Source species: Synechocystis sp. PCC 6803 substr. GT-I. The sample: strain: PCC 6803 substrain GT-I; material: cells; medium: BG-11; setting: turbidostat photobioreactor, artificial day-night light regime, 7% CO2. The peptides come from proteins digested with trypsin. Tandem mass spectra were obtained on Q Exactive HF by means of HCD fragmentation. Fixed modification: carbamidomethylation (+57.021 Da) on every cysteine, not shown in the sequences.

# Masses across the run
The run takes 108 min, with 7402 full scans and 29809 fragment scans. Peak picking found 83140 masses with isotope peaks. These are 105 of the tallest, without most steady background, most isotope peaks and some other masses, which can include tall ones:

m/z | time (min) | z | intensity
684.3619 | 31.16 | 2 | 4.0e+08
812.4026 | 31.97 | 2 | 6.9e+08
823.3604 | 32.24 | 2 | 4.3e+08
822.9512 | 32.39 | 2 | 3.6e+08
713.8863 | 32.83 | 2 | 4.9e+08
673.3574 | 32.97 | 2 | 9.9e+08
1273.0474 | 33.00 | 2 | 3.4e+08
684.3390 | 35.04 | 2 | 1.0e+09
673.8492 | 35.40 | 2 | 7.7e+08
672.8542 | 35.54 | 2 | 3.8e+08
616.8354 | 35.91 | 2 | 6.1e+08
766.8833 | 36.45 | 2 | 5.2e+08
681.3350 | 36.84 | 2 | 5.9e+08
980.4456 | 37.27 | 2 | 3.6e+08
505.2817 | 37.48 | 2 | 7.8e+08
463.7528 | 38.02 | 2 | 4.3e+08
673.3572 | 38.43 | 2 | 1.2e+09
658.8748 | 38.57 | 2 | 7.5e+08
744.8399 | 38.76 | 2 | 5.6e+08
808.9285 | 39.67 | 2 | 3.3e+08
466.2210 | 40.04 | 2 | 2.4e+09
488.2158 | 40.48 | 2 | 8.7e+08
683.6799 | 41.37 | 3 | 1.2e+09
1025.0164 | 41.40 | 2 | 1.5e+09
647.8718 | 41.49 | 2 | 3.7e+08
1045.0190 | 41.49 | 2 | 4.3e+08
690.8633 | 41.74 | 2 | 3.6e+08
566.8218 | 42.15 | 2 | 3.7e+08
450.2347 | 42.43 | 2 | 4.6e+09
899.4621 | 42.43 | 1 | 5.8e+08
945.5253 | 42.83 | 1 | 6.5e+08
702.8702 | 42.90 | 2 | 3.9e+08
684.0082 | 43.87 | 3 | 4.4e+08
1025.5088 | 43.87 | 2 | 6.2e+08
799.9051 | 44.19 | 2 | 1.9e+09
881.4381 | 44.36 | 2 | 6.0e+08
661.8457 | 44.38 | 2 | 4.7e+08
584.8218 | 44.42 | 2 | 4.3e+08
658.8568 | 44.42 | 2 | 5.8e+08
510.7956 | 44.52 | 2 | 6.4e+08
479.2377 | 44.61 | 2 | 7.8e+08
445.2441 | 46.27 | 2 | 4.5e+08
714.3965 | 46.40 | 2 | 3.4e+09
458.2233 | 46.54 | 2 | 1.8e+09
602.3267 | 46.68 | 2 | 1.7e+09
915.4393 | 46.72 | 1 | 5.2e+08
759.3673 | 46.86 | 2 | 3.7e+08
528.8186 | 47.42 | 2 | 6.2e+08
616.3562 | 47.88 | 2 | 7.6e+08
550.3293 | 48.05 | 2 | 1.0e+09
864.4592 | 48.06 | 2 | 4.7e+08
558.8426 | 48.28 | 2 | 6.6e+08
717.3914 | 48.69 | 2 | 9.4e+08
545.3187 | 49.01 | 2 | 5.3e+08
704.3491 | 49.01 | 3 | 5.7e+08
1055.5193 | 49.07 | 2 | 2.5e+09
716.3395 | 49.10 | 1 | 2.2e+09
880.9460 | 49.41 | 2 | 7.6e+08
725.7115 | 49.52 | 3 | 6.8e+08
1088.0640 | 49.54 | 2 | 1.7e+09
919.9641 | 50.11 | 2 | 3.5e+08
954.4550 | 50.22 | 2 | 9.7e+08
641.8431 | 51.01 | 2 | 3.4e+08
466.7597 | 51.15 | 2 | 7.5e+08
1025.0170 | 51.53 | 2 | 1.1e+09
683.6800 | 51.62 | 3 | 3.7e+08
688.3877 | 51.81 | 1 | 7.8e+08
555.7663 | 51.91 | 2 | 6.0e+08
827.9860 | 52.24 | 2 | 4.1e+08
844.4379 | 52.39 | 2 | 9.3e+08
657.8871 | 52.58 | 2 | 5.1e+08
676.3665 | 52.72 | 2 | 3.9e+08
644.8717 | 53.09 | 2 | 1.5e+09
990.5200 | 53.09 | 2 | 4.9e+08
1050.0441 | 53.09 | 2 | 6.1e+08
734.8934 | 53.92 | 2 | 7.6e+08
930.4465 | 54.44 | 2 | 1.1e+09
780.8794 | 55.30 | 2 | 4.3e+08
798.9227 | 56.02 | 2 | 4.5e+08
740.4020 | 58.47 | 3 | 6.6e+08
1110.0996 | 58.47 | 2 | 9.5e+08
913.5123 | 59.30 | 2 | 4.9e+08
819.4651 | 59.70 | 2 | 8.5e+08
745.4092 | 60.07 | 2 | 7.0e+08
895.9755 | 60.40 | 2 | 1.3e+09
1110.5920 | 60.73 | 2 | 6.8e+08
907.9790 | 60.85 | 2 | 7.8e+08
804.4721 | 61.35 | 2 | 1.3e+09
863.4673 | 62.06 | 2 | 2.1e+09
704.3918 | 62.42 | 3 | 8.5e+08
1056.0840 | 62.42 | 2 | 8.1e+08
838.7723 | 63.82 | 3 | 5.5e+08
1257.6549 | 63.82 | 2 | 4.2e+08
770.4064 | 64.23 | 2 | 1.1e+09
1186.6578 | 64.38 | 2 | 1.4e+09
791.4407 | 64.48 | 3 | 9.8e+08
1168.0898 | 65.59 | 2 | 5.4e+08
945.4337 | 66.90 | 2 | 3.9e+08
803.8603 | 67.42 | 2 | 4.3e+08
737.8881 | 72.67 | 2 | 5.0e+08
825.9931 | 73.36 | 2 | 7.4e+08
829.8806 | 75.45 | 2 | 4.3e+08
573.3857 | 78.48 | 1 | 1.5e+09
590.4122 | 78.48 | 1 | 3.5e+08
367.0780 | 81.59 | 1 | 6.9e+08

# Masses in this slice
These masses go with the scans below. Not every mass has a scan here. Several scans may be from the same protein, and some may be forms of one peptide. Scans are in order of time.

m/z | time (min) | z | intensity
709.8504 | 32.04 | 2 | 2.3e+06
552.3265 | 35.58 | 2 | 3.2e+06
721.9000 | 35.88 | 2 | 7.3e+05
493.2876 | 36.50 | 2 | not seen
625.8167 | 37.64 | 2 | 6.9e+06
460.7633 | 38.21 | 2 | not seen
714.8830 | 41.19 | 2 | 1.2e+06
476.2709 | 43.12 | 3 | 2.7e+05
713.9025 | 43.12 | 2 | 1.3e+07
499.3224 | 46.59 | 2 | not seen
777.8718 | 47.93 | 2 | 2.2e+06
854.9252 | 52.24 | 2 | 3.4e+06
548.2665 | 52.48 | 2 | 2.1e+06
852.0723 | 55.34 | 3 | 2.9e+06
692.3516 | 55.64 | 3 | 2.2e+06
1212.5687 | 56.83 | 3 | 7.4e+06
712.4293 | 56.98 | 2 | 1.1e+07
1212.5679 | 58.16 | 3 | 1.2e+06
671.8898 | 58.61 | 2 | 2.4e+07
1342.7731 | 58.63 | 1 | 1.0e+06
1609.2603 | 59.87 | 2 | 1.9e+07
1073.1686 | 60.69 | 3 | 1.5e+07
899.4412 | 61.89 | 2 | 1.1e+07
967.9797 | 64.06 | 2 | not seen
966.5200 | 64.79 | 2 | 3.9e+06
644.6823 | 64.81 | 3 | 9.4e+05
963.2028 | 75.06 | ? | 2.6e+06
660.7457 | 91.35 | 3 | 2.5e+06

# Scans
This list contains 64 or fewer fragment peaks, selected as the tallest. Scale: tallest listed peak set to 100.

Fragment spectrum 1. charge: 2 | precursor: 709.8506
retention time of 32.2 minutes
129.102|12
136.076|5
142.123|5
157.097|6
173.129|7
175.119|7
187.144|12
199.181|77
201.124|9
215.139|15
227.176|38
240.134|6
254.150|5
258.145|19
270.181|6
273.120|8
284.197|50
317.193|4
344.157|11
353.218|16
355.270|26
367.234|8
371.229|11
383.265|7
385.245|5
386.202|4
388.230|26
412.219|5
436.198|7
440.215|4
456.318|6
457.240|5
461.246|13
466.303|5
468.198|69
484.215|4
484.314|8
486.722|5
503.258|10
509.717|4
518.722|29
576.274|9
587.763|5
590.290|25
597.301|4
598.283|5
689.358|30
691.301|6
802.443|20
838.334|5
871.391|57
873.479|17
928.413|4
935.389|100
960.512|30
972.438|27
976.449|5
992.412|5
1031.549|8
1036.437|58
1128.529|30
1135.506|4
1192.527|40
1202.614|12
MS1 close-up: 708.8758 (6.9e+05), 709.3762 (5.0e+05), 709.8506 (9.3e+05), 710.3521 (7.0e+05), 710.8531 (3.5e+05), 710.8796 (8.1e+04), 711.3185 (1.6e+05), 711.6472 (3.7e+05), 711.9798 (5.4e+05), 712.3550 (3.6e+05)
Ions assigned: y1 at 175.119, y4 at 461.246, y5 at 576.274, y6 at 691.301, y7 at 838.334, y8 at 935.389, y8++ at 468.198, y9 at 1036.437, y9++ at 518.722, y10 at 1135.506, y11 at 1192.527, b2 at 227.176, b3 at 284.197, b4 at 383.265, b5 at 484.314, y8-CH4SO at 871.391, y8-CH4SO++ at 436.198, y9-CH4SO at 972.438, y9-CH4SO++ at 486.722, y9-H2O++ at 509.717, y11-CH4SO at 1128.529, y11-H2O++ at 587.763, b5-H2O at 466.303, a2 at 199.181, a4 at 355.270, a5 at 456.318, internal-GV-CO at 129.102, internal-GV at 157.097, internal-VT-CO at 173.129, internal-VT at 201.124, internal-GVT-H2O at 240.134, internal-GVT at 258.145, internal-IGV at 270.181, internal-IGVT at 371.229
Peptide: LIGVTPM[+15.9949]DDSQAR - very strong
From: Glutamine--fructose-6-phosphate aminotransferase [isomerizing] (glmS, P72720)

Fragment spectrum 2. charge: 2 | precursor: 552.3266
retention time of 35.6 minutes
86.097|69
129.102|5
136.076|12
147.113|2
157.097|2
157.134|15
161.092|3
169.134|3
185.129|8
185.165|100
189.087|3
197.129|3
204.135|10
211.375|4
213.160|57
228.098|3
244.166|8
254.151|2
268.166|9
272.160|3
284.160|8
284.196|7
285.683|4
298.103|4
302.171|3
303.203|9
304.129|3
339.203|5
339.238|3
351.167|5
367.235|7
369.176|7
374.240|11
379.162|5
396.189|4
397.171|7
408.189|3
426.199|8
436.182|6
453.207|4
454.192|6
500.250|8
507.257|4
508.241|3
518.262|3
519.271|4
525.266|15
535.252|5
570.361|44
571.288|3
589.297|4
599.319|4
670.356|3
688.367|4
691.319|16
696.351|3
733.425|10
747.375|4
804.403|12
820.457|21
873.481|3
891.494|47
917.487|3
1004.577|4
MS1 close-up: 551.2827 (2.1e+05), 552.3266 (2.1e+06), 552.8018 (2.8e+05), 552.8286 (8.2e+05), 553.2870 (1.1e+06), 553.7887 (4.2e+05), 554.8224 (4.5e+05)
Ions assigned: y1 at 147.113, y2 at 204.135, y3 at 303.203, y4 at 374.240, y6 at 570.361, y6++ at 285.683, y7 at 733.425, y8 at 820.457, y9 at 891.494, y10 at 1004.577, b2 at 213.160, b3 at 284.196, y1-H2O at 129.102, y9-H2O at 873.481, a2 at 185.165, internal-VG at 157.097, internal-LA-CO at 157.134, internal-PV-CO at 169.134, internal-LA at 185.129, internal-PV at 197.129, internal-LAS-H2O at 254.151, internal-PVA at 268.166, internal-LAS at 272.160, internal-PVAV at 367.235, imm L/I at 86.097, imm Y at 136.076
Peptide: VLASYPVAVGK - very strong
From: Slr0769 protein (slr0769, Q55604)

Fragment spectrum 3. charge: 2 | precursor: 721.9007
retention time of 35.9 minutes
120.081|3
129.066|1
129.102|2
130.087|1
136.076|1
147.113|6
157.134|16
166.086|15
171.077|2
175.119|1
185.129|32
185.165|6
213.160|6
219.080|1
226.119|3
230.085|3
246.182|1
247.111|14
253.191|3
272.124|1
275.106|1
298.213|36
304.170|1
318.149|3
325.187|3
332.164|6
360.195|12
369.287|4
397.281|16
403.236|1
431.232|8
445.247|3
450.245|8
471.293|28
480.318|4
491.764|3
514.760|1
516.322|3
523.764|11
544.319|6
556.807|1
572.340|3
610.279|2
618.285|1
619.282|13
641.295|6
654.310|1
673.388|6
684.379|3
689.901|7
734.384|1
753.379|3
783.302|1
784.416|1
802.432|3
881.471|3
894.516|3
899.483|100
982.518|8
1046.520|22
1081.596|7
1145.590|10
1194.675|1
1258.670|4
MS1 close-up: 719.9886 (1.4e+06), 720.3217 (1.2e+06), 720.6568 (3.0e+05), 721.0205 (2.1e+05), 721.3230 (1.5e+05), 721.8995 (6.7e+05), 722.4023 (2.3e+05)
Ions assigned: y1 at 147.113, y2 at 246.182, y4 at 471.293, y5 at 572.340, y6 at 673.388, y7 at 802.432, y8 at 899.483, y8++ at 450.245, y9 at 1046.520, y9++ at 523.764, y10 at 1145.590, y11 at 1258.670, b2 at 185.129, b3 at 298.213, b4 at 397.281, b5 at 544.319, y1-H2O at 129.102, y1-NH3 at 130.087, y7-H2O at 784.416, y8-H2O at 881.471, y9-CH4SO at 982.518, y9-CH4SO++ at 491.764, y9-H2O++ at 514.760, y10-CH4SO at 1081.596, y11-CH4SO at 1194.675, b5-CH4SO at 480.318, a2 at 157.134, a4 at 369.287, a5 at 516.322, prec-CH4SO++ at 689.901, internal-IV-CO at 185.165, internal-IV at 213.160, internal-PQ at 226.119, internal-VM[+15.9949] at 247.111, internal-PQV at 325.187, internal-IVM[+15.9949] at 360.195, internal-PETTPQ at 654.310
Peptide: AIIVM[+15.9949]PETTPQVK - very strong
From: L-threonine dehydratase (ilvA, P73375)

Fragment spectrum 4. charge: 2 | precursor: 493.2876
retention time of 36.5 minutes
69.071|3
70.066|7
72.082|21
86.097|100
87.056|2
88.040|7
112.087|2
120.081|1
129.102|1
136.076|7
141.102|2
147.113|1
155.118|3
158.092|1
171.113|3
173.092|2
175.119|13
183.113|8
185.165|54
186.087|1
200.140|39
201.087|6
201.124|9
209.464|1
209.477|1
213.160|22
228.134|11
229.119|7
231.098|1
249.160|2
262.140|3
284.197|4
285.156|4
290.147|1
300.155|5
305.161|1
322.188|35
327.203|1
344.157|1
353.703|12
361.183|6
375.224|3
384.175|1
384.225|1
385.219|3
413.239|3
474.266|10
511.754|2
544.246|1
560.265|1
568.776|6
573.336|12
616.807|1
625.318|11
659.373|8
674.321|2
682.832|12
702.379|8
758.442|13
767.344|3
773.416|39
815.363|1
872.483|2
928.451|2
Ions assigned: y1 at 175.119, y2 at 290.147, y3 at 361.183, y4 at 474.266, y5 at 573.336, y6 at 702.379, y7 at 773.416, y8 at 872.483, b2 at 213.160, b3 at 284.197, b4 at 413.239, y1-NH3 at 158.092, y3-NH3 at 344.157, a2 at 185.165, internal-VA at 171.113, internal-AE-CO at 173.092, internal-AE at 201.087, internal-EV-CO at 201.124, internal-EV at 229.119, internal-VAE at 300.155, imm V at 72.082, imm L/I at 86.097, imm D at 88.040, imm R-NH3 at 112.087
Peptide: LVAEVLADR - very strong
From: Sll0493 protein (sll0493, Q55496)

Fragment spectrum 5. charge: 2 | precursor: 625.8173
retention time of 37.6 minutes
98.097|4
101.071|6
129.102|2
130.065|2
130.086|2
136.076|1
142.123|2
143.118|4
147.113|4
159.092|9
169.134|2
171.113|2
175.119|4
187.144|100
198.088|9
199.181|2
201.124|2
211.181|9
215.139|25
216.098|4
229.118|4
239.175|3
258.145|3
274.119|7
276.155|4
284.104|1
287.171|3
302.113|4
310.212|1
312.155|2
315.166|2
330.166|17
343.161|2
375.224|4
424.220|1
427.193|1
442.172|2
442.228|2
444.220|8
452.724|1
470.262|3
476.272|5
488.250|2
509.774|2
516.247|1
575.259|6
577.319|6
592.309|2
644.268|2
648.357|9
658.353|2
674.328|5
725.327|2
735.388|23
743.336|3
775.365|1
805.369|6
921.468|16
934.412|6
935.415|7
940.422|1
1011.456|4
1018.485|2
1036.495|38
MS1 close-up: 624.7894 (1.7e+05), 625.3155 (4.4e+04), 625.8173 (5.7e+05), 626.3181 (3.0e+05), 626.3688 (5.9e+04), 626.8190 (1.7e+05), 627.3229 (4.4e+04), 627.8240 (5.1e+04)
Ions assigned: y1 at 147.113, y2 at 276.155, y3 at 375.224, y4 at 476.272, y5 at 577.319, y6 at 648.357, y7 at 735.388, y8 at 921.468, y9 at 1036.495, b2 at 215.139, b3 at 330.166, b4 at 516.247, b7 at 775.365, y1-H2O at 129.102, y1-NH3 at 130.086, y2-H2O at 258.145, y8-NH3++ at 452.724, y9-H2O at 1018.485, b3-H2O at 312.155, a2 at 187.144, a4 at 488.250, internal-TV at 201.124, internal-LD at 229.118, internal-WS at 274.119, internal-DW at 302.113, imm W at 159.092
Peptide: TLDWSATTVEK - very strong
From: Glutamine--fructose-6-phosphate aminotransferase [isomerizing] (glmS, P72720)

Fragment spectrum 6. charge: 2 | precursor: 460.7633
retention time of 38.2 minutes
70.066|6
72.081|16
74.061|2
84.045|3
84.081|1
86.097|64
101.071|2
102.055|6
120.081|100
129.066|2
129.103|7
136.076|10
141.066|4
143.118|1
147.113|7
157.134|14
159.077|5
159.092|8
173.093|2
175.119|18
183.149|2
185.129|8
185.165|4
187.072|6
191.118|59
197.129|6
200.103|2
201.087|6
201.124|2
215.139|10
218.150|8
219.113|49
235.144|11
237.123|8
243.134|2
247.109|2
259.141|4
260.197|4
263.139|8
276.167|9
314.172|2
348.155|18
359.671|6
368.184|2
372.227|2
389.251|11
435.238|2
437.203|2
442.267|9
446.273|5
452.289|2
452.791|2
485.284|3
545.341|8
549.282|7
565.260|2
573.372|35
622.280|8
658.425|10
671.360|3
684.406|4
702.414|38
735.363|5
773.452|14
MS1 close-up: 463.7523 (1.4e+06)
Ions assigned: y1 at 175.119, y2 at 276.167, y3 at 389.251, y5 at 573.372, y6 at 702.414, y7 at 773.452, b2 at 219.113, b3 at 348.155, y2-NH3 at 259.141, y3-NH3 at 372.227, y6-H2O at 684.406, a2 at 191.118, internal-IA-CO at 157.134, internal-AE-CO at 173.093, internal-IA at 185.129, internal-LT-H2O at 197.129, internal-AE at 201.087, internal-LT at 215.139, internal-EI at 243.134, internal-AEI at 314.172, imm T at 74.061, imm E-H2O at 84.045, imm L/I at 86.097, imm E at 102.055, imm F at 120.081
Peptide: FAEIALTR - very strong
From: Phytochrome-like protein cph2 (cph2, Q55434)

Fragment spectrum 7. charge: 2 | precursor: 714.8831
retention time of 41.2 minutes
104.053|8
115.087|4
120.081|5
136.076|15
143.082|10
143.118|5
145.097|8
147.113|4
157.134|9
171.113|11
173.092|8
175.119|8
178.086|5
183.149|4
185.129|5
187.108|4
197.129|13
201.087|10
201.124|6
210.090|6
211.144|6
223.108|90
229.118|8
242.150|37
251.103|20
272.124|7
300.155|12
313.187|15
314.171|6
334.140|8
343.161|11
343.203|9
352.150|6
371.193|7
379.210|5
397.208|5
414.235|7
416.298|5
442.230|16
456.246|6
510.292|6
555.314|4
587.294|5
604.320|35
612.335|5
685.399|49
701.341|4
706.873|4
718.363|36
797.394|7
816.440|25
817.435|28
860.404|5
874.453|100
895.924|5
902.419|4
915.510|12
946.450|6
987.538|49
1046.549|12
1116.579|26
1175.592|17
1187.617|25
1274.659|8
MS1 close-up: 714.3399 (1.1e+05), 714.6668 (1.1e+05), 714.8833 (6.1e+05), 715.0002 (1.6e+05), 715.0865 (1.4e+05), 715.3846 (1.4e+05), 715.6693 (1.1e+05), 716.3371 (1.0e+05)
Ions assigned: y1 at 175.119, y3 at 379.210, y5 at 604.320, y6 at 718.363, y7 at 817.435, y8 at 874.453, y9 at 987.538, y10 at 1116.579, y11 at 1187.617, b2 at 143.082, b3 at 242.150, b4 at 313.187, b5 at 442.230, b6 at 555.314, b7 at 612.335, y5-NH3 at 587.294, y6-NH3 at 701.341, a2 at 115.087, a5 at 414.235, internal-AV-CO at 143.118, internal-AV at 171.113, internal-AE-CO at 173.092, internal-AE at 201.087, internal-VAE at 300.155, internal-AEL at 314.171, internal-AVAE at 371.193, imm F at 120.081
Peptide: AAVAELGVNPQGFR - very strong
From: D-alanyl-D-alanine carboxypeptidase (dacB, P74032)

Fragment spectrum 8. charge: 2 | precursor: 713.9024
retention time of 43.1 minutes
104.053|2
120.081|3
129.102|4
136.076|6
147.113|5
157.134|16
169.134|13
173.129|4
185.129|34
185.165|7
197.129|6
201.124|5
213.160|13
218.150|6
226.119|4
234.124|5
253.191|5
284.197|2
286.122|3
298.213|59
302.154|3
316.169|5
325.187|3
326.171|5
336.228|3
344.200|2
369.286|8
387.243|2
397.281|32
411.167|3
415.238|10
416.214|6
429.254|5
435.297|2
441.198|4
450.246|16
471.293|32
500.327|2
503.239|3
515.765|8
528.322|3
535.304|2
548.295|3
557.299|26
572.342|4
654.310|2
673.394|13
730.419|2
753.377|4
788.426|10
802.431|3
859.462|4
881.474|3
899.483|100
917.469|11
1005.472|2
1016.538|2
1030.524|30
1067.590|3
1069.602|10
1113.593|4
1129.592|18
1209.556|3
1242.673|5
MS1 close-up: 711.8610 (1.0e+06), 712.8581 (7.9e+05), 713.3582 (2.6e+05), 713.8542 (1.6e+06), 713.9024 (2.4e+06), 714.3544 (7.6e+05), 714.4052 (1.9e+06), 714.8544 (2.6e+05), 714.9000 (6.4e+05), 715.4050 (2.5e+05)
Against scan 3, this peptide measures about 16.00 Da lighter. Shared peaks include that scan's b4, y1, y4, y5, y6, y7, y8 and y8++. Shifted by that mass, divided by the ion's charge: that scan's b5 to 528.322, y9 to 1030.524, y9++ to 515.765, y10 to 1129.592, y11 to 1242.673.
Ions assigned: y1 at 147.113, y4 at 471.293, y5 at 572.342, y6 at 673.394, y7 at 802.431, y8 at 899.483, y8++ at 450.246, y9 at 1030.524, y9++ at 515.765, y10 at 1129.592, y11 at 1242.673, b2 at 185.129, b3 at 298.213, b4 at 397.281, b5 at 528.322, y1-H2O at 129.102, y8-H2O at 881.474, a2 at 157.134, a4 at 369.286, a5 at 500.327, internal-IV-CO at 185.165, internal-IV at 213.160, internal-PQ at 226.119, internal-PQV at 325.187, internal-IVM at 344.200, internal-PETTPQ at 654.310, imm M at 104.053
Peptide: AIIVMPETTPQVK - very strong
From: L-threonine dehydratase (ilvA, P73375)

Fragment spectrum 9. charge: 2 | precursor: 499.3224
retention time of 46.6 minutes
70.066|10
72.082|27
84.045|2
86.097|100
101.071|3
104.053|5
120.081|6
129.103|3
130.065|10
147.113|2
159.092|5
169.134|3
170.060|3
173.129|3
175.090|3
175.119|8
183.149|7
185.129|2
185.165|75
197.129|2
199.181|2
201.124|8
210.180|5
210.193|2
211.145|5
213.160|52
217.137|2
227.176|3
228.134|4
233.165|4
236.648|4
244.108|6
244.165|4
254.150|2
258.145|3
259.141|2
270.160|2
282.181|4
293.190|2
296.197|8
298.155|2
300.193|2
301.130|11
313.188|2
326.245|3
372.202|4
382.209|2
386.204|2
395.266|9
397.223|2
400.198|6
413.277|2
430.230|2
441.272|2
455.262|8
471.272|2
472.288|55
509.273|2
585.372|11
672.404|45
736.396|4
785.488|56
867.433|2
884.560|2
Ions assigned: y1 at 175.119, y4 at 472.288, y4++ at 236.648, y5 at 585.372, y5++ at 293.190, y6 at 672.404, y7 at 785.488, y8 at 884.560, b2 at 213.160, b3 at 326.245, b4 at 413.277, y2-NH3 at 259.141, y4-NH3 at 455.262, y4-NH3++ at 228.134, b4-H2O at 395.266, a2 at 185.165, internal-PV-CO at 169.134, internal-IS-CO at 173.129, internal-IP-CO at 183.149, internal-PV at 197.129, internal-IS at 201.124, internal-IP at 211.145, internal-VIS-H2O at 282.181, internal-VIS at 300.193, imm P at 70.066, imm V at 72.082, imm L/I at 86.097
Peptide: LVISIPVTR - very strong
From: Slr1100 protein (slr1100, P72744)

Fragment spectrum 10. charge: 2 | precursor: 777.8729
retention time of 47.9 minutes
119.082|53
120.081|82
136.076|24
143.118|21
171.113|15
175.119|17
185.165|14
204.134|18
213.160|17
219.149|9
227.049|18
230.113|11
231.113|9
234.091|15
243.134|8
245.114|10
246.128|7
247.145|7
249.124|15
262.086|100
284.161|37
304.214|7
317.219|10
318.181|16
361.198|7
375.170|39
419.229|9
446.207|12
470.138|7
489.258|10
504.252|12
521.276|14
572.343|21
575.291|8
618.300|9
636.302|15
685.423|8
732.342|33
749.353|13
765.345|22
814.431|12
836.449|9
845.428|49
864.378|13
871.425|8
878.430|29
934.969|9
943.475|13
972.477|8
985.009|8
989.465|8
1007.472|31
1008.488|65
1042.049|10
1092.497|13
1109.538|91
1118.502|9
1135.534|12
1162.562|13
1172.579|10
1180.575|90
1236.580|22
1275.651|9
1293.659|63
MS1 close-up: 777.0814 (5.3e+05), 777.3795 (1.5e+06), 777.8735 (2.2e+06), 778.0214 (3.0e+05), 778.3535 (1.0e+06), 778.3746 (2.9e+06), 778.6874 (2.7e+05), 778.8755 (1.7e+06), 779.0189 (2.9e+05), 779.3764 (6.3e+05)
Ions assigned: y1 at 175.119, y2 at 361.198, y3 at 489.258, y4 at 618.300, y5 at 732.342, y6 at 845.428, y7 at 1008.488, y8 at 1109.538, y9 at 1180.575, y10 at 1293.659, b2 at 262.086, b3 at 375.170, b4 at 446.207, y9-H2O at 1162.562, y10-H2O at 1275.651, a2 at 234.091, imm Y at 136.076
Peptide: TCLATYLNEQWR - very strong
From: Glutamine--fructose-6-phosphate aminotransferase [isomerizing] (glmS, P72720)
Another precursor seems to contribute: FYNALM[+15.9949]DAQGIDLDSSASGQGR/3 at m/z 778.02, with y5 at 504.252, y6 at 575.291, y8 at 749.353, y9 at 864.378, y11 at 1092.497

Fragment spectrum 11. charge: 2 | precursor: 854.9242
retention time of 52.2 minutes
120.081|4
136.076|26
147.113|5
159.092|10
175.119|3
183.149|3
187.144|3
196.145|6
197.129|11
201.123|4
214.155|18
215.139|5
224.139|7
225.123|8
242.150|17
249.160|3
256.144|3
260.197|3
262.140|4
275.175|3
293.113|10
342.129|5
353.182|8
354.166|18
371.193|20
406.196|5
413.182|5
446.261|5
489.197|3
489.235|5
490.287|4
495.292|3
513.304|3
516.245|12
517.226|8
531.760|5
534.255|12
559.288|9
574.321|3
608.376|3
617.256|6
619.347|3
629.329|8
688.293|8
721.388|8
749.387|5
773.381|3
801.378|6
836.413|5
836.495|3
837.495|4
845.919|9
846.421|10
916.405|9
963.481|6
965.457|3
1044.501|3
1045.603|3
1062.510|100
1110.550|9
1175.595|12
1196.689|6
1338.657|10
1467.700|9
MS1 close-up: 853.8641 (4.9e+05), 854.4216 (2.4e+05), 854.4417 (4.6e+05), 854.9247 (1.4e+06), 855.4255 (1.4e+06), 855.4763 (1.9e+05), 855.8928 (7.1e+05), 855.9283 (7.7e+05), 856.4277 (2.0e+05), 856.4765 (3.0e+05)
Ions assigned: y1 at 147.113, y2 at 262.140, y4 at 446.261, y5 at 574.321, y6 at 721.388, y7 at 836.413, y8 at 965.457, y9 at 1062.510, y9++ at 531.760, y10 at 1175.595, y11 at 1338.657, y12 at 1467.700, b2 at 242.150, b3 at 371.193, b4 at 534.255, y9-H2O at 1044.501, b2-H2O at 224.139, b2-NH3 at 225.123, b3-H2O at 353.182, b3-NH3 at 354.166, b4-H2O at 516.245, b4-NH3 at 517.226, b5-H2O at 629.329, a2 at 214.155, prec-H2O++ at 845.919, internal-EY at 293.113, internal-PED at 342.129, internal-LEY at 406.196, internal-PEDF at 489.197, internal-PEDFQ at 617.256, internal-PEDFQA at 688.293, imm F at 120.081, imm Y at 136.076, prec-H2O++ isotope at 846.421
Peptide: QLEYIPEDFQALDK - very strong
From: Biosynthetic arginine decarboxylase 2 (speA2, P72587)

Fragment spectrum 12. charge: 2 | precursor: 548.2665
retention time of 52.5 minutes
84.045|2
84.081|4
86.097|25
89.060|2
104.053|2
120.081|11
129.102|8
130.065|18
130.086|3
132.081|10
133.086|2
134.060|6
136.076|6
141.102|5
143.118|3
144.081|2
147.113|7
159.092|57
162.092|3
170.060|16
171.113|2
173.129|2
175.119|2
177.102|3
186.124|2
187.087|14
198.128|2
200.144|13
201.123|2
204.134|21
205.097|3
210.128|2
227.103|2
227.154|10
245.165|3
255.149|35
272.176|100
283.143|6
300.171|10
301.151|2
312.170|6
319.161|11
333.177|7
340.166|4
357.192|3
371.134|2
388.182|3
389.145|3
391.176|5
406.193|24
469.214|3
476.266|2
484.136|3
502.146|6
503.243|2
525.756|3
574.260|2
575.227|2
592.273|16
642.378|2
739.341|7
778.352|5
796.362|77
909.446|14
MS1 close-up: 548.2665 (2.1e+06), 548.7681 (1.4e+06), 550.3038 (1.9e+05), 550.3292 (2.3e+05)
Ions assigned: y1 at 147.113, y2 at 204.134, y3 at 319.161, y4 at 406.193, y5 at 592.273, y6 at 739.341, y7 at 796.362, y8 at 909.446, b2 at 300.171, b3 at 357.192, y1-H2O at 129.102, y1-NH3 at 130.086, y2-H2O at 186.124, y3-H2O at 301.151, y4-H2O at 388.182, y5-H2O at 574.260, y7-H2O at 778.352, a2 at 272.176, internal-IG-CO at 143.118, internal-IG at 171.113, internal-GF-CO at 177.102, internal-GF at 205.097, internal-WSD-H2O at 371.134, internal-WSD at 389.145, internal-GFW at 391.176, imm K-NH3 at 84.081, imm L/I at 86.097, imm F at 120.081, imm W at 159.092
Peptide: WIGFWSDGK - very strong
From: Slr0769 protein (slr0769, Q55604)

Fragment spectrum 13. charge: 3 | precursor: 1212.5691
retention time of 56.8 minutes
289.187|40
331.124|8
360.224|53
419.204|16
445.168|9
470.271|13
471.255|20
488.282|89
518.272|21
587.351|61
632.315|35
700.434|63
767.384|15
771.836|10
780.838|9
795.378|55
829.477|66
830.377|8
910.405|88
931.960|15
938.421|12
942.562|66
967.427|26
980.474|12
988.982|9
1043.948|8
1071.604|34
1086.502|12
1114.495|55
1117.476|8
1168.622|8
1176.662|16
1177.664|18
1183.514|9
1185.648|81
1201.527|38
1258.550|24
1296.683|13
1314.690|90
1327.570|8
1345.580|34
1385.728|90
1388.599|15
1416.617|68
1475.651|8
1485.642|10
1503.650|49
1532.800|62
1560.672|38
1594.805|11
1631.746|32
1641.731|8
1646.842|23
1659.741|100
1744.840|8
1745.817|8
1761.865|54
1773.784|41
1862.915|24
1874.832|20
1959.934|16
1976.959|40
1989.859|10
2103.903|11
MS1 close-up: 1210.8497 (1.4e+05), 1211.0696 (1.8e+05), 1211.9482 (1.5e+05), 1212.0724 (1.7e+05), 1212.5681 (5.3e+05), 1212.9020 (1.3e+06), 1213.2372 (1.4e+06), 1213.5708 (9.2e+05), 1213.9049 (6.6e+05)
Ions assigned: y3 at 289.187, y4 at 360.224, y5 at 488.282, y6 at 587.351, y7 at 700.434, y8 at 829.477, y9 at 942.562, y10 at 1071.604, y11 at 1185.648, y12 at 1314.690, y13 at 1385.728, y14 at 1532.800, y15 at 1646.842, y16 at 1761.865, y17 at 1862.915, y17++ at 931.960, y18 at 1976.959, y18++ at 988.982, b3 at 419.204, b4 at 518.272, b5 at 632.315, b6 at 795.378, b7 at 910.405, b8 at 967.427, b9 at 1114.495, b10 at 1201.527, b11 at 1258.550, b12 at 1345.580, b13 at 1416.617, b14 at 1503.650, b15 at 1560.672, b15++ at 780.838, b16 at 1659.741, b16++ at 830.377, b17 at 1773.784, b18 at 1874.832, b19 at 1989.859, b20 at 2103.903, y5-NH3 at 471.255, y11-NH3 at 1168.622, y12-H2O at 1296.683, y18-NH3 at 1959.934, y18-NH3++ at 980.474, b10-H2O at 1183.514, b12-H2O at 1327.570, b14-H2O at 1485.642, b15-H2O++ at 771.836, b16-H2O at 1641.731, b20-NH3++ at 1043.948, b21-NH3++ at 1117.476, a6 at 767.384, a9 at 1086.502, a14 at 1475.651, a16 at 1631.746, internal-NTN[+0.9840] at 331.124, internal-NTN[+0.9840]N at 445.168
Peptide: FDRVNYN[+0.9840]GFSGSASGVNTN[+0.9840]NFAENELELVQAAAK - moderate; else FDRVNYN[+0.9840]GFSGSASGVNTNN[+0.9840]FAENELELVQAAAK - very weak
Same sequence; the site is what is uncertain.
From: Photosystem I reaction center subunit IV (psaE, P12975)

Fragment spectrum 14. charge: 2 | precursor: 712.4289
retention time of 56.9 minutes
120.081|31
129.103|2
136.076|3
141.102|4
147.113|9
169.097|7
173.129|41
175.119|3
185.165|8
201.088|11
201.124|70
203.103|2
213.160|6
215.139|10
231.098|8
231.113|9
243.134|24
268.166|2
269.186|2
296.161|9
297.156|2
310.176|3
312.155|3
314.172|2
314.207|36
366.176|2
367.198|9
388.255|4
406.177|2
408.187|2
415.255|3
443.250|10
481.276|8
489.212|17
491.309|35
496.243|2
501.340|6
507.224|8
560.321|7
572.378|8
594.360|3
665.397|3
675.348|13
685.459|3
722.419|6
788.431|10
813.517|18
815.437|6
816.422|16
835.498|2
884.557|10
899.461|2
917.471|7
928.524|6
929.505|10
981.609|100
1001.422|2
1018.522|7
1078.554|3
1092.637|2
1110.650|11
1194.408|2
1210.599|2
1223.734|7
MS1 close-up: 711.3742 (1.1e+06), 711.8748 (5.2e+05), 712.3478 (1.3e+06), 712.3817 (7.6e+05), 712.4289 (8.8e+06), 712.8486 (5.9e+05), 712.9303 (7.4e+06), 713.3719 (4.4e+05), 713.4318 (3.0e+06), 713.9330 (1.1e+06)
Ions assigned: y1 at 147.113, y4 at 388.255, y5 at 501.340, y6 at 572.378, y7 at 685.459, y9 at 813.517, y10 at 884.557, y11 at 981.609, y11++ at 491.309, y12 at 1110.650, y13 at 1223.734, b2 at 201.124, b3 at 314.207, b4 at 443.250, y1-H2O at 129.103, y12-H2O at 1092.637, a2 at 173.129, a4 at 415.255, internal-PA-CO at 141.102, internal-PA at 169.097, internal-LE-CO at 215.139, internal-LE at 243.134, internal-PAGA at 297.156, internal-PAGALA at 481.276
Peptide: SILEPAGALAIAGLK - very strong
From: L-threonine dehydratase (ilvA, P73375)

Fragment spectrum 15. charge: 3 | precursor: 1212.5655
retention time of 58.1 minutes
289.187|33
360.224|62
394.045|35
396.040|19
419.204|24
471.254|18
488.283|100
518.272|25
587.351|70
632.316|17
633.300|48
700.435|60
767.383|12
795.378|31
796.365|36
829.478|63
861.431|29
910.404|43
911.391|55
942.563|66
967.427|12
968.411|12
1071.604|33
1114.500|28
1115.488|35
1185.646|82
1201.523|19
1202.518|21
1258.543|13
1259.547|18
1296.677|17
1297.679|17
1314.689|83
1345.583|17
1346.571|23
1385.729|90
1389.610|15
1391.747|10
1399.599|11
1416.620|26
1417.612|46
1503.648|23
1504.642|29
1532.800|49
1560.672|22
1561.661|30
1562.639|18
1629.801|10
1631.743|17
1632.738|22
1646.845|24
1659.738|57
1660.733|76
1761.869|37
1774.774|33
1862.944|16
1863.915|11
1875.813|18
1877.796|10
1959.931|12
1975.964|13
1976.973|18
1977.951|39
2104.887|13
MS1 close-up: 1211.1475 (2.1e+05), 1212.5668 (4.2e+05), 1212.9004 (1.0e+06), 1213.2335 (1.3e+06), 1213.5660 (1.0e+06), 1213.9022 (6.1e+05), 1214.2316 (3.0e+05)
Ions assigned: y3 at 289.187, y4 at 360.224, y5 at 488.283, y6 at 587.351, y7 at 700.435, y8 at 829.478, y9 at 942.563, y10 at 1071.604, y11 at 1185.646, y12 at 1314.689, y13 at 1385.729, y14 at 1532.800, y15 at 1646.845, y18 at 1976.973, b3 at 419.204, b4 at 518.272, b5 at 632.316, b6 at 795.378, b7 at 910.404, b8 at 967.427, b9 at 1114.500, b10 at 1201.523, b11 at 1258.543, b12 at 1345.583, b13 at 1416.620, b14 at 1503.648, b15 at 1560.672, b16 at 1659.738, b17 at 1774.774, b18 at 1875.813, y5-NH3 at 471.254, y12-H2O at 1296.677, y15-NH3 at 1629.801, y18-NH3 at 1959.931, b13-NH3 at 1399.599, a6 at 767.383, a16 at 1631.743, b10 isotope at 1202.518, b11 isotope at 1259.547, y12-H2O isotope at 1297.679, b14 isotope at 1504.642, a16 isotope at 1632.738, b16 isotope at 1660.733
Peptide: FDRVNYN[+0.9840]GFSGSASGVN[+0.9840]TNNFAENELELVQAAAK - very weak; else FDRVNYN[+0.9840]GFSGSASGVNTN[+0.9840]NFAENELELVQAAAK - very weak; else FDRVN[+0.9840]YNGFSGSASGVN[+0.9840]TNNFAENELELVQAAAK - very weak; else FDRVN[+0.9840]YN[+0.9840]GFSGSASGVNTNNFAENELELVQAAAK - very weak
Same sequence; the site is what is uncertain.
From: Photosystem I reaction center subunit IV (psaE, P12975), if the peptide is right

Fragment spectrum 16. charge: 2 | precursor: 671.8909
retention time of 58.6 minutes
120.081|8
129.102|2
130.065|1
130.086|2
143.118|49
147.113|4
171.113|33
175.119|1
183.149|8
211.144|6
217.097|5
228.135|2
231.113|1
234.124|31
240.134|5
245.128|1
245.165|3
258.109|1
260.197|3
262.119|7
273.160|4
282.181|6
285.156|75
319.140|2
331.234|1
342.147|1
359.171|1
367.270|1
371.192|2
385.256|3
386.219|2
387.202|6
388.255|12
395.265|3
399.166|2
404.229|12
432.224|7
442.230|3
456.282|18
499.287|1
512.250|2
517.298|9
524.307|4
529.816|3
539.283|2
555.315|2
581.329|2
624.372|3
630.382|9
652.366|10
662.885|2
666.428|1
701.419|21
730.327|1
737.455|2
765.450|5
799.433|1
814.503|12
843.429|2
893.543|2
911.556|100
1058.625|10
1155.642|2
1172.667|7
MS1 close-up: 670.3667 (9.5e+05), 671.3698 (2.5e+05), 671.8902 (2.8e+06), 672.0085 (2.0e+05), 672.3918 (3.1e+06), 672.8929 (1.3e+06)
Ions assigned: y1 at 147.113, y2 at 260.197, y3 at 331.234, y4 at 388.255, y5 at 517.298, y6 at 630.382, y7 at 701.419, y8 at 814.503, y9 at 911.556, y9++ at 456.282, y10 at 1058.625, y10++ at 529.816, y11 at 1172.667, b2 at 171.113, b3 at 285.156, b4 at 432.224, y1-H2O at 129.102, y1-NH3 at 130.086, y5-H2O at 499.287, y9-H2O at 893.543, y11-NH3 at 1155.642, b5-NH3 at 512.250, a2 at 143.118, a4 at 404.229, prec-H2O++ at 662.885, internal-PI-CO at 183.149, internal-PI at 211.144, internal-IN at 228.135, internal-NF-CO at 234.124, internal-FP at 245.128, internal-EGA at 258.109, internal-NF at 262.119, internal-PIA at 282.181, internal-NFP at 359.171, internal-ALEG at 371.192, internal-PIAL at 395.265, internal-PIALE at 524.307, internal-PIALEG at 581.329, imm F at 120.081
Peptide: GINFPIALEGALK - very strong
From: Glutamine--fructose-6-phosphate aminotransferase [isomerizing] (glmS, P72720)

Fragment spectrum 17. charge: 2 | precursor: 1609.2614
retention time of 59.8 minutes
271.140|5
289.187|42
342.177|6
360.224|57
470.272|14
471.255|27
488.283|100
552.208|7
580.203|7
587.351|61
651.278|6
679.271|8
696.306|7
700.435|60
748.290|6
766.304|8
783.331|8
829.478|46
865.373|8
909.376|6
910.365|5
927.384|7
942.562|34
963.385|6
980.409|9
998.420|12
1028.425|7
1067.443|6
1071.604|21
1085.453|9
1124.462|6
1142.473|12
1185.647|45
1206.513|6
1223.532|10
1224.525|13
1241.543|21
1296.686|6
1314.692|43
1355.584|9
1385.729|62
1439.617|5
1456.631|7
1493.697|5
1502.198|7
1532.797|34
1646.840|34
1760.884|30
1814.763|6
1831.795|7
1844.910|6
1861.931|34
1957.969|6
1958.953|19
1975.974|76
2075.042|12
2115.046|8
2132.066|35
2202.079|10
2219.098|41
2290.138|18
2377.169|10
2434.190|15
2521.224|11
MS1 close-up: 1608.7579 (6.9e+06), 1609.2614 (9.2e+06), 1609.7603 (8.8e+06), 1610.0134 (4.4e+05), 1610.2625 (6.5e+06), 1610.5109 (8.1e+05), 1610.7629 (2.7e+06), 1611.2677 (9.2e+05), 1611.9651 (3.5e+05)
Ions assigned: y3 at 289.187, y4 at 360.224, y5 at 488.283, y6 at 587.351, y7 at 700.435, y8 at 829.478, y9 at 942.562, y10 at 1071.604, y11 at 1185.647, y12 at 1314.692, y13 at 1385.729, y14 at 1532.797, y15 at 1646.840, y16 at 1760.884, y17 at 1861.931, y18 at 1975.974, y19 at 2075.042, y20 at 2132.066, y21 at 2219.098, y22 at 2290.138, y23 at 2377.169, y24 at 2434.190, y25 at 2521.224, y29++ at 1502.198, b7 at 783.331, b9 at 927.384, b10 at 998.420, b11 at 1085.453, b12 at 1142.473, b13 at 1241.543, b14 at 1355.584, b15 at 1456.631, b18 at 1831.795, y5-NH3 at 471.255, y12-H2O at 1296.686, y17-NH3 at 1844.910, y18-H2O at 1957.969, y18-NH3 at 1958.953, y20-NH3 at 2115.046, y21-NH3 at 2202.079, y29-NH3++ at 1493.697, b6-NH3 at 679.271, b7-NH3 at 766.304, b9-H2O at 909.376, b9-NH3 at 910.365, b10-H2O at 980.409, b11-H2O at 1067.443, b12-H2O at 1124.462, b13-H2O at 1223.532, b13-NH3 at 1224.525, b15-NH3 at 1439.617, b18-NH3 at 1814.763, internal-GVN at 271.140, internal-QAAA at 342.177
Peptide: VNYN[+0.9840]GFSGSASGVNTNNFAENELELVQAAAK at M+1 - moderate; else VN[+0.9840]YNGFSGSASGVNTNNFAENELELVQAAAK at M+1 - very weak
From: Photosystem I reaction center subunit IV (psaE, P12975)

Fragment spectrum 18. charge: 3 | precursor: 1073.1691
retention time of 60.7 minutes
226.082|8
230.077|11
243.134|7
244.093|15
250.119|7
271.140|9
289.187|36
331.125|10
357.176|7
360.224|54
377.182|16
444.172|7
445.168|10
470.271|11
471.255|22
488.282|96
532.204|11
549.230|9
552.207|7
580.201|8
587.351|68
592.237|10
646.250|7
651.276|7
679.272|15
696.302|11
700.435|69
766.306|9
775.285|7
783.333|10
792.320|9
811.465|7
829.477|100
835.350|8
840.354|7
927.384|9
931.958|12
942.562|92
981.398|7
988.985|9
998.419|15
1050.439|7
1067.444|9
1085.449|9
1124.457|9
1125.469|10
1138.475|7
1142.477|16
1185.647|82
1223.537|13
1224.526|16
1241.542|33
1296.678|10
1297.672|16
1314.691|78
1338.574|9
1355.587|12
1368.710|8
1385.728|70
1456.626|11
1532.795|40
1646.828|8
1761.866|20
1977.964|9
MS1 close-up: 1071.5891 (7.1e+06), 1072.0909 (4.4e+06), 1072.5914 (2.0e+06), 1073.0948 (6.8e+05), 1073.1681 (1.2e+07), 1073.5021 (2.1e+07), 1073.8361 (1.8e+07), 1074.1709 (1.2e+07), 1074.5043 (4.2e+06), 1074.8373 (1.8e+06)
Ions assigned: y3 at 289.187, y4 at 360.224, y5 at 488.282, y6 at 587.351, y7 at 700.435, y8 at 829.477, y9 at 942.562, y11 at 1185.647, y12 at 1314.691, y13 at 1385.728, y14 at 1532.795, y15 at 1646.828, y16 at 1761.866, y17++ at 931.958, y18++ at 988.985, b3 at 377.182, b5 at 549.230, b6 at 696.302, b7 at 783.333, b8 at 840.354, b9 at 927.384, b10 at 998.419, b11 at 1085.449, b12 at 1142.477, b13 at 1241.542, b14 at 1355.587, b15 at 1456.626, y5-NH3 at 471.255, y8-H2O at 811.465, y12-H2O at 1296.678, y12-NH3 at 1297.672, y13-NH3 at 1368.710, b5-NH3 at 532.204, b6-NH3 at 679.272, b7-NH3 at 766.306, b10-NH3 at 981.398, b11-H2O at 1067.444, b12-H2O at 1124.457, b13-H2O at 1223.537, b13-NH3 at 1224.526, internal-EN-H2O at 226.082, internal-N[+0.9840]N at 230.077, internal-EL at 243.134, internal-EN at 244.093, internal-GVN at 271.140, internal-NTN[+0.9840] at 331.125, internal-NEL at 357.176, internal-AENE at 444.172, internal-NTN[+0.9840]N at 445.168, b12-H2O isotope at 1125.469
Peptide: VNYN[+0.9840]GFSGSASGVNTN[+0.9840]NFAENELELVQAAAK - weak; else VNYN[+0.9840]GFSGSASGVNTNN[+0.9840]FAENELELVQAAAK - very weak
Same sequence; the site is what is uncertain.
From: Photosystem I reaction center subunit IV (psaE, P12975)

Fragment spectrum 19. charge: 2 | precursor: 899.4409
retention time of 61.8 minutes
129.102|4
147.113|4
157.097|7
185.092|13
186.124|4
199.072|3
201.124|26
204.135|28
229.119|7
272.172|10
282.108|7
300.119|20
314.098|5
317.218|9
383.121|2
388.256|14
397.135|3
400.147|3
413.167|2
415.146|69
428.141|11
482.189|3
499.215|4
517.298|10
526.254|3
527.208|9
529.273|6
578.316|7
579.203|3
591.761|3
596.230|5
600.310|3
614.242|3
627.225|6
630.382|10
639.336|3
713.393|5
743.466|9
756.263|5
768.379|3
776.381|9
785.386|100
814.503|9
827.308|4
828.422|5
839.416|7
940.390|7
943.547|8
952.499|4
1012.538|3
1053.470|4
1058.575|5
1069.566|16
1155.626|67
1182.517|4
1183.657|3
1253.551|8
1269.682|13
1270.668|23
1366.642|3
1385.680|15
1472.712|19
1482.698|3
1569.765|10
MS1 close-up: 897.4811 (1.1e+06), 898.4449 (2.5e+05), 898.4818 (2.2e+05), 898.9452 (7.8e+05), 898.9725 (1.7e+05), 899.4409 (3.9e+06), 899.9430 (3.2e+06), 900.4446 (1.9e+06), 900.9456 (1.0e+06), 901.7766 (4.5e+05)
Ions assigned: y1 at 147.113, y2 at 204.135, y3 at 317.218, y4 at 388.256, y5 at 517.298, y6 at 630.382, y7 at 743.466, y8 at 814.503, y9 at 943.547, y10 at 1058.575, y11 at 1155.626, y11++ at 578.316, y13 at 1385.680, y14 at 1472.712, y15 at 1569.765, y15++ at 785.386, b2 at 229.119, y1-H2O at 129.102, y2-H2O at 186.124, y15-H2O++ at 776.381, a2 at 201.124, internal-PS-CO at 157.097, internal-PS at 185.092, internal-PSD-H2O at 282.108, internal-PSD at 300.119, internal-PDEA at 413.167, internal-PSDD at 415.146, internal-PDEAL at 526.254, internal-PSDDPD at 627.225, internal-PDEALL at 639.336
Peptide: DLPSDDPDEALLEAIGK - very strong
From: Glutamine--fructose-6-phosphate aminotransferase [isomerizing] (glmS, P72720)

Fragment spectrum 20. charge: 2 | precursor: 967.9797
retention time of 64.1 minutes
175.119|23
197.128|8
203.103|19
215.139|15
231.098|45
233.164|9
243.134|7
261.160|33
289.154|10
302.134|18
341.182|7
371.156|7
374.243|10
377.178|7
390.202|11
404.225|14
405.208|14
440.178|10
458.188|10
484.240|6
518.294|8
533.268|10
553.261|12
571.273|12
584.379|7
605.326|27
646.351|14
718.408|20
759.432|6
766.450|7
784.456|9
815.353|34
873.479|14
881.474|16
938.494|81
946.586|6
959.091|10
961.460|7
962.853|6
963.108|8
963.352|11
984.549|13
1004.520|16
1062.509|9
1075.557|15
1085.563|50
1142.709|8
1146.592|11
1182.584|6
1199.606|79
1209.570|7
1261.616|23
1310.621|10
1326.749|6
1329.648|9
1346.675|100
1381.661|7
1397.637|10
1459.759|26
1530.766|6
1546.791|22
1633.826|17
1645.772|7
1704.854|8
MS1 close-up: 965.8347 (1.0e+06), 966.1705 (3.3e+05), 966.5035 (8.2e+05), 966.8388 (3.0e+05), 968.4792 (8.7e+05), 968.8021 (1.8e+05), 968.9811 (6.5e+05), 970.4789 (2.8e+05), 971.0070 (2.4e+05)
Ions assigned: y1 at 175.119, y3 at 405.208, y4 at 518.294, y5 at 605.326, y6 at 718.408, y7 at 881.474, y8 at 938.494, y9 at 1085.563, y10 at 1199.606, y11 at 1346.675, y12 at 1459.759, y13 at 1546.791, y14 at 1633.826, y15 at 1704.854, b2 at 231.098, b3 at 302.134, y10-NH3 at 1182.584, y11-NH3 at 1329.648, b4-H2O at 371.156, b5-H2O at 458.188, b6-H2O at 571.273, a2 at 203.103, internal-LT-H2O at 197.128, internal-LT at 215.139, internal-LF-CO at 233.164, internal-LF at 261.160
Peptide: TEASSLFNFGYLSLTER - very strong
From: Biosynthetic arginine decarboxylase 2 (speA2, P72587)

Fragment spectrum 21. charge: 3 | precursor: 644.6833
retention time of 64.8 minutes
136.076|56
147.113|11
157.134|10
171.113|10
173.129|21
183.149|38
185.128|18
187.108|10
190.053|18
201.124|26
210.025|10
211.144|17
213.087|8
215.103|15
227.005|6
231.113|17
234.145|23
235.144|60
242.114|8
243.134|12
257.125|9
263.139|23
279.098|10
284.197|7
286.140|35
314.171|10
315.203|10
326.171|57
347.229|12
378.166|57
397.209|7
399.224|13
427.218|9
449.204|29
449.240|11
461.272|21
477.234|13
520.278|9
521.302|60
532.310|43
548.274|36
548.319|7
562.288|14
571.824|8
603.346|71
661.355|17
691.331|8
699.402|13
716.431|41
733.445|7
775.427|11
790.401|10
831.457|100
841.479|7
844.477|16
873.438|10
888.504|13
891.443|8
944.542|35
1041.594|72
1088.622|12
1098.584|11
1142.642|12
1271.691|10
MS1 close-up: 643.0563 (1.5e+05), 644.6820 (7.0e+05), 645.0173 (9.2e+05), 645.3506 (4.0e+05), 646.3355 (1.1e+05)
Ions assigned: y1 at 147.113, y2 at 234.145, y3 at 347.229, y4 at 461.272, y5 at 532.310, y6 at 603.346, y7 at 716.431, y8 at 831.457, y9 at 944.542, y10 at 1041.594, y10++ at 521.302, y11 at 1142.642, y11++ at 571.824, y12 at 1271.691, b2 at 263.139, b3 at 378.166, b4 at 477.234, b5 at 548.274, b6 at 661.355, b7 at 790.401, b8 at 891.443, y7-NH3 at 699.402, b8-H2O at 873.438, a2 at 235.144, a4 at 449.240, a5 at 520.278, internal-AI-CO at 157.134, internal-VA at 171.113, internal-LS-CO at 173.129, internal-PL-CO at 183.149, internal-AI at 185.128, internal-DV-CO at 187.108, internal-LS at 201.124, internal-PL at 211.144, internal-DV at 215.103, internal-IE at 243.134, internal-AAN at 257.125, internal-YD at 279.098, internal-VAI at 284.197, internal-DVA at 286.140, internal-AIE at 314.171, internal-PLD at 326.171, internal-DVAI at 399.224, internal-TPLD at 427.218, internal-YDVA at 449.204, imm Y at 136.076
Peptide: VYDVAIETPLDLAANLSK - very strong
From: L-threonine dehydratase (ilvA, P73375)

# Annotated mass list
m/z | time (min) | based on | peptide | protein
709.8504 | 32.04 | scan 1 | LIGVTPM[+15.9949]DDSQAR | glmS
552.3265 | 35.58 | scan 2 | VLASYPVAVGK | Slr0769 protein (Q55604)
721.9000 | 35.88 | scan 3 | AIIVM[+15.9949]PETTPQVK | ilvA
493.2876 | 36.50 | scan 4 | LVAEVLADR | Sll0493 protein (Q55496)
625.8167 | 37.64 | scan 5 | TLDWSATTVEK | glmS
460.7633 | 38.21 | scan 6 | FAEIALTR | cph2
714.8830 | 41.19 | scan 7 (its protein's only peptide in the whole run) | AAVAELGVNPQGFR | dacB (rests on one peptide)
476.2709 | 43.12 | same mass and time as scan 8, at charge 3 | AIIVMPETTPQVK | ilvA
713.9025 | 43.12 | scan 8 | AIIVMPETTPQVK | ilvA
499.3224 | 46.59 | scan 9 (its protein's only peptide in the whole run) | LVISIPVTR | Slr1100 protein (P72744) (rests on one peptide)
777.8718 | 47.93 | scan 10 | TCLATYLNEQWR | glmS
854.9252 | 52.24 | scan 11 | QLEYIPEDFQALDK | speA2
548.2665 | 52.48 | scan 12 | WIGFWSDGK | Slr0769 protein (Q55604)
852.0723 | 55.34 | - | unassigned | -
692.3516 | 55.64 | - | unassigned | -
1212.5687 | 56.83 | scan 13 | FDRVNYN[+0.9840]GFSGSASGVNTN[+0.9840]NFAENELELVQAAAK (site uncertain) | psaE
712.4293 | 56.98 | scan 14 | SILEPAGALAIAGLK | ilvA
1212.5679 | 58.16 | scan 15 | FDRVNYN[+0.9840]GFSGSASGVN[+0.9840]TNNFAENELELVQAAAK (only a guess) | psaE, if the peptide is right
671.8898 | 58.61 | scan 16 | GINFPIALEGALK | glmS
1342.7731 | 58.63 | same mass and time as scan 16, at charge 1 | GINFPIALEGALK | glmS
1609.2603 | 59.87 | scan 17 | VNYN[+0.9840]GFSGSASGVNTNNFAENELELVQAAAK at M+1 (uncertain) | psaE
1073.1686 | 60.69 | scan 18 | VNYN[+0.9840]GFSGSASGVNTN[+0.9840]NFAENELELVQAAAK (site uncertain) | psaE
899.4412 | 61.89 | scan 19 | DLPSDDPDEALLEAIGK | glmS
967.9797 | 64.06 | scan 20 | TEASSLFNFGYLSLTER | speA2
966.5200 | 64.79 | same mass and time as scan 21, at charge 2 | VYDVAIETPLDLAANLSK | ilvA
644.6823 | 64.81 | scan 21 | VYDVAIETPLDLAANLSK | ilvA
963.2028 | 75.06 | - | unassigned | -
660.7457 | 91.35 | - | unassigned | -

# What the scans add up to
- Scans 1, 5, 10, 16 and 19: 5 peptides of Glutamine--fructose-6-phosphate aminotransferase [isomerizing] (glmS, P72720). These scans cover residues 139-155, 243-253, 273-284, 496-508 and 566-578 of its 631 residues.
- Scans 2 and 12: 2 peptides of Slr0769 protein (slr0769, Q55604). These scans cover residues 93-103 and 145-153 of its 204 residues.
- Scans 3, 8, 14 and 21: 3 peptides of L-threonine dehydratase (ilvA, P73375). These scans cover residues 14-31, 94-106 and 273-287 of its 508 residues.
- Scans 11 and 20: 2 peptides of Biosynthetic arginine decarboxylase 2 (speA2, P72587). These scans cover residues 429-445 and 465-478 of its 659 residues.
- Scans 13, 17 and 18: 2 peptides of Photosystem I reaction center subunit IV (psaE, P12975). These scans cover residues 41-74 of its 74 residues. Scan 15 may belong here too.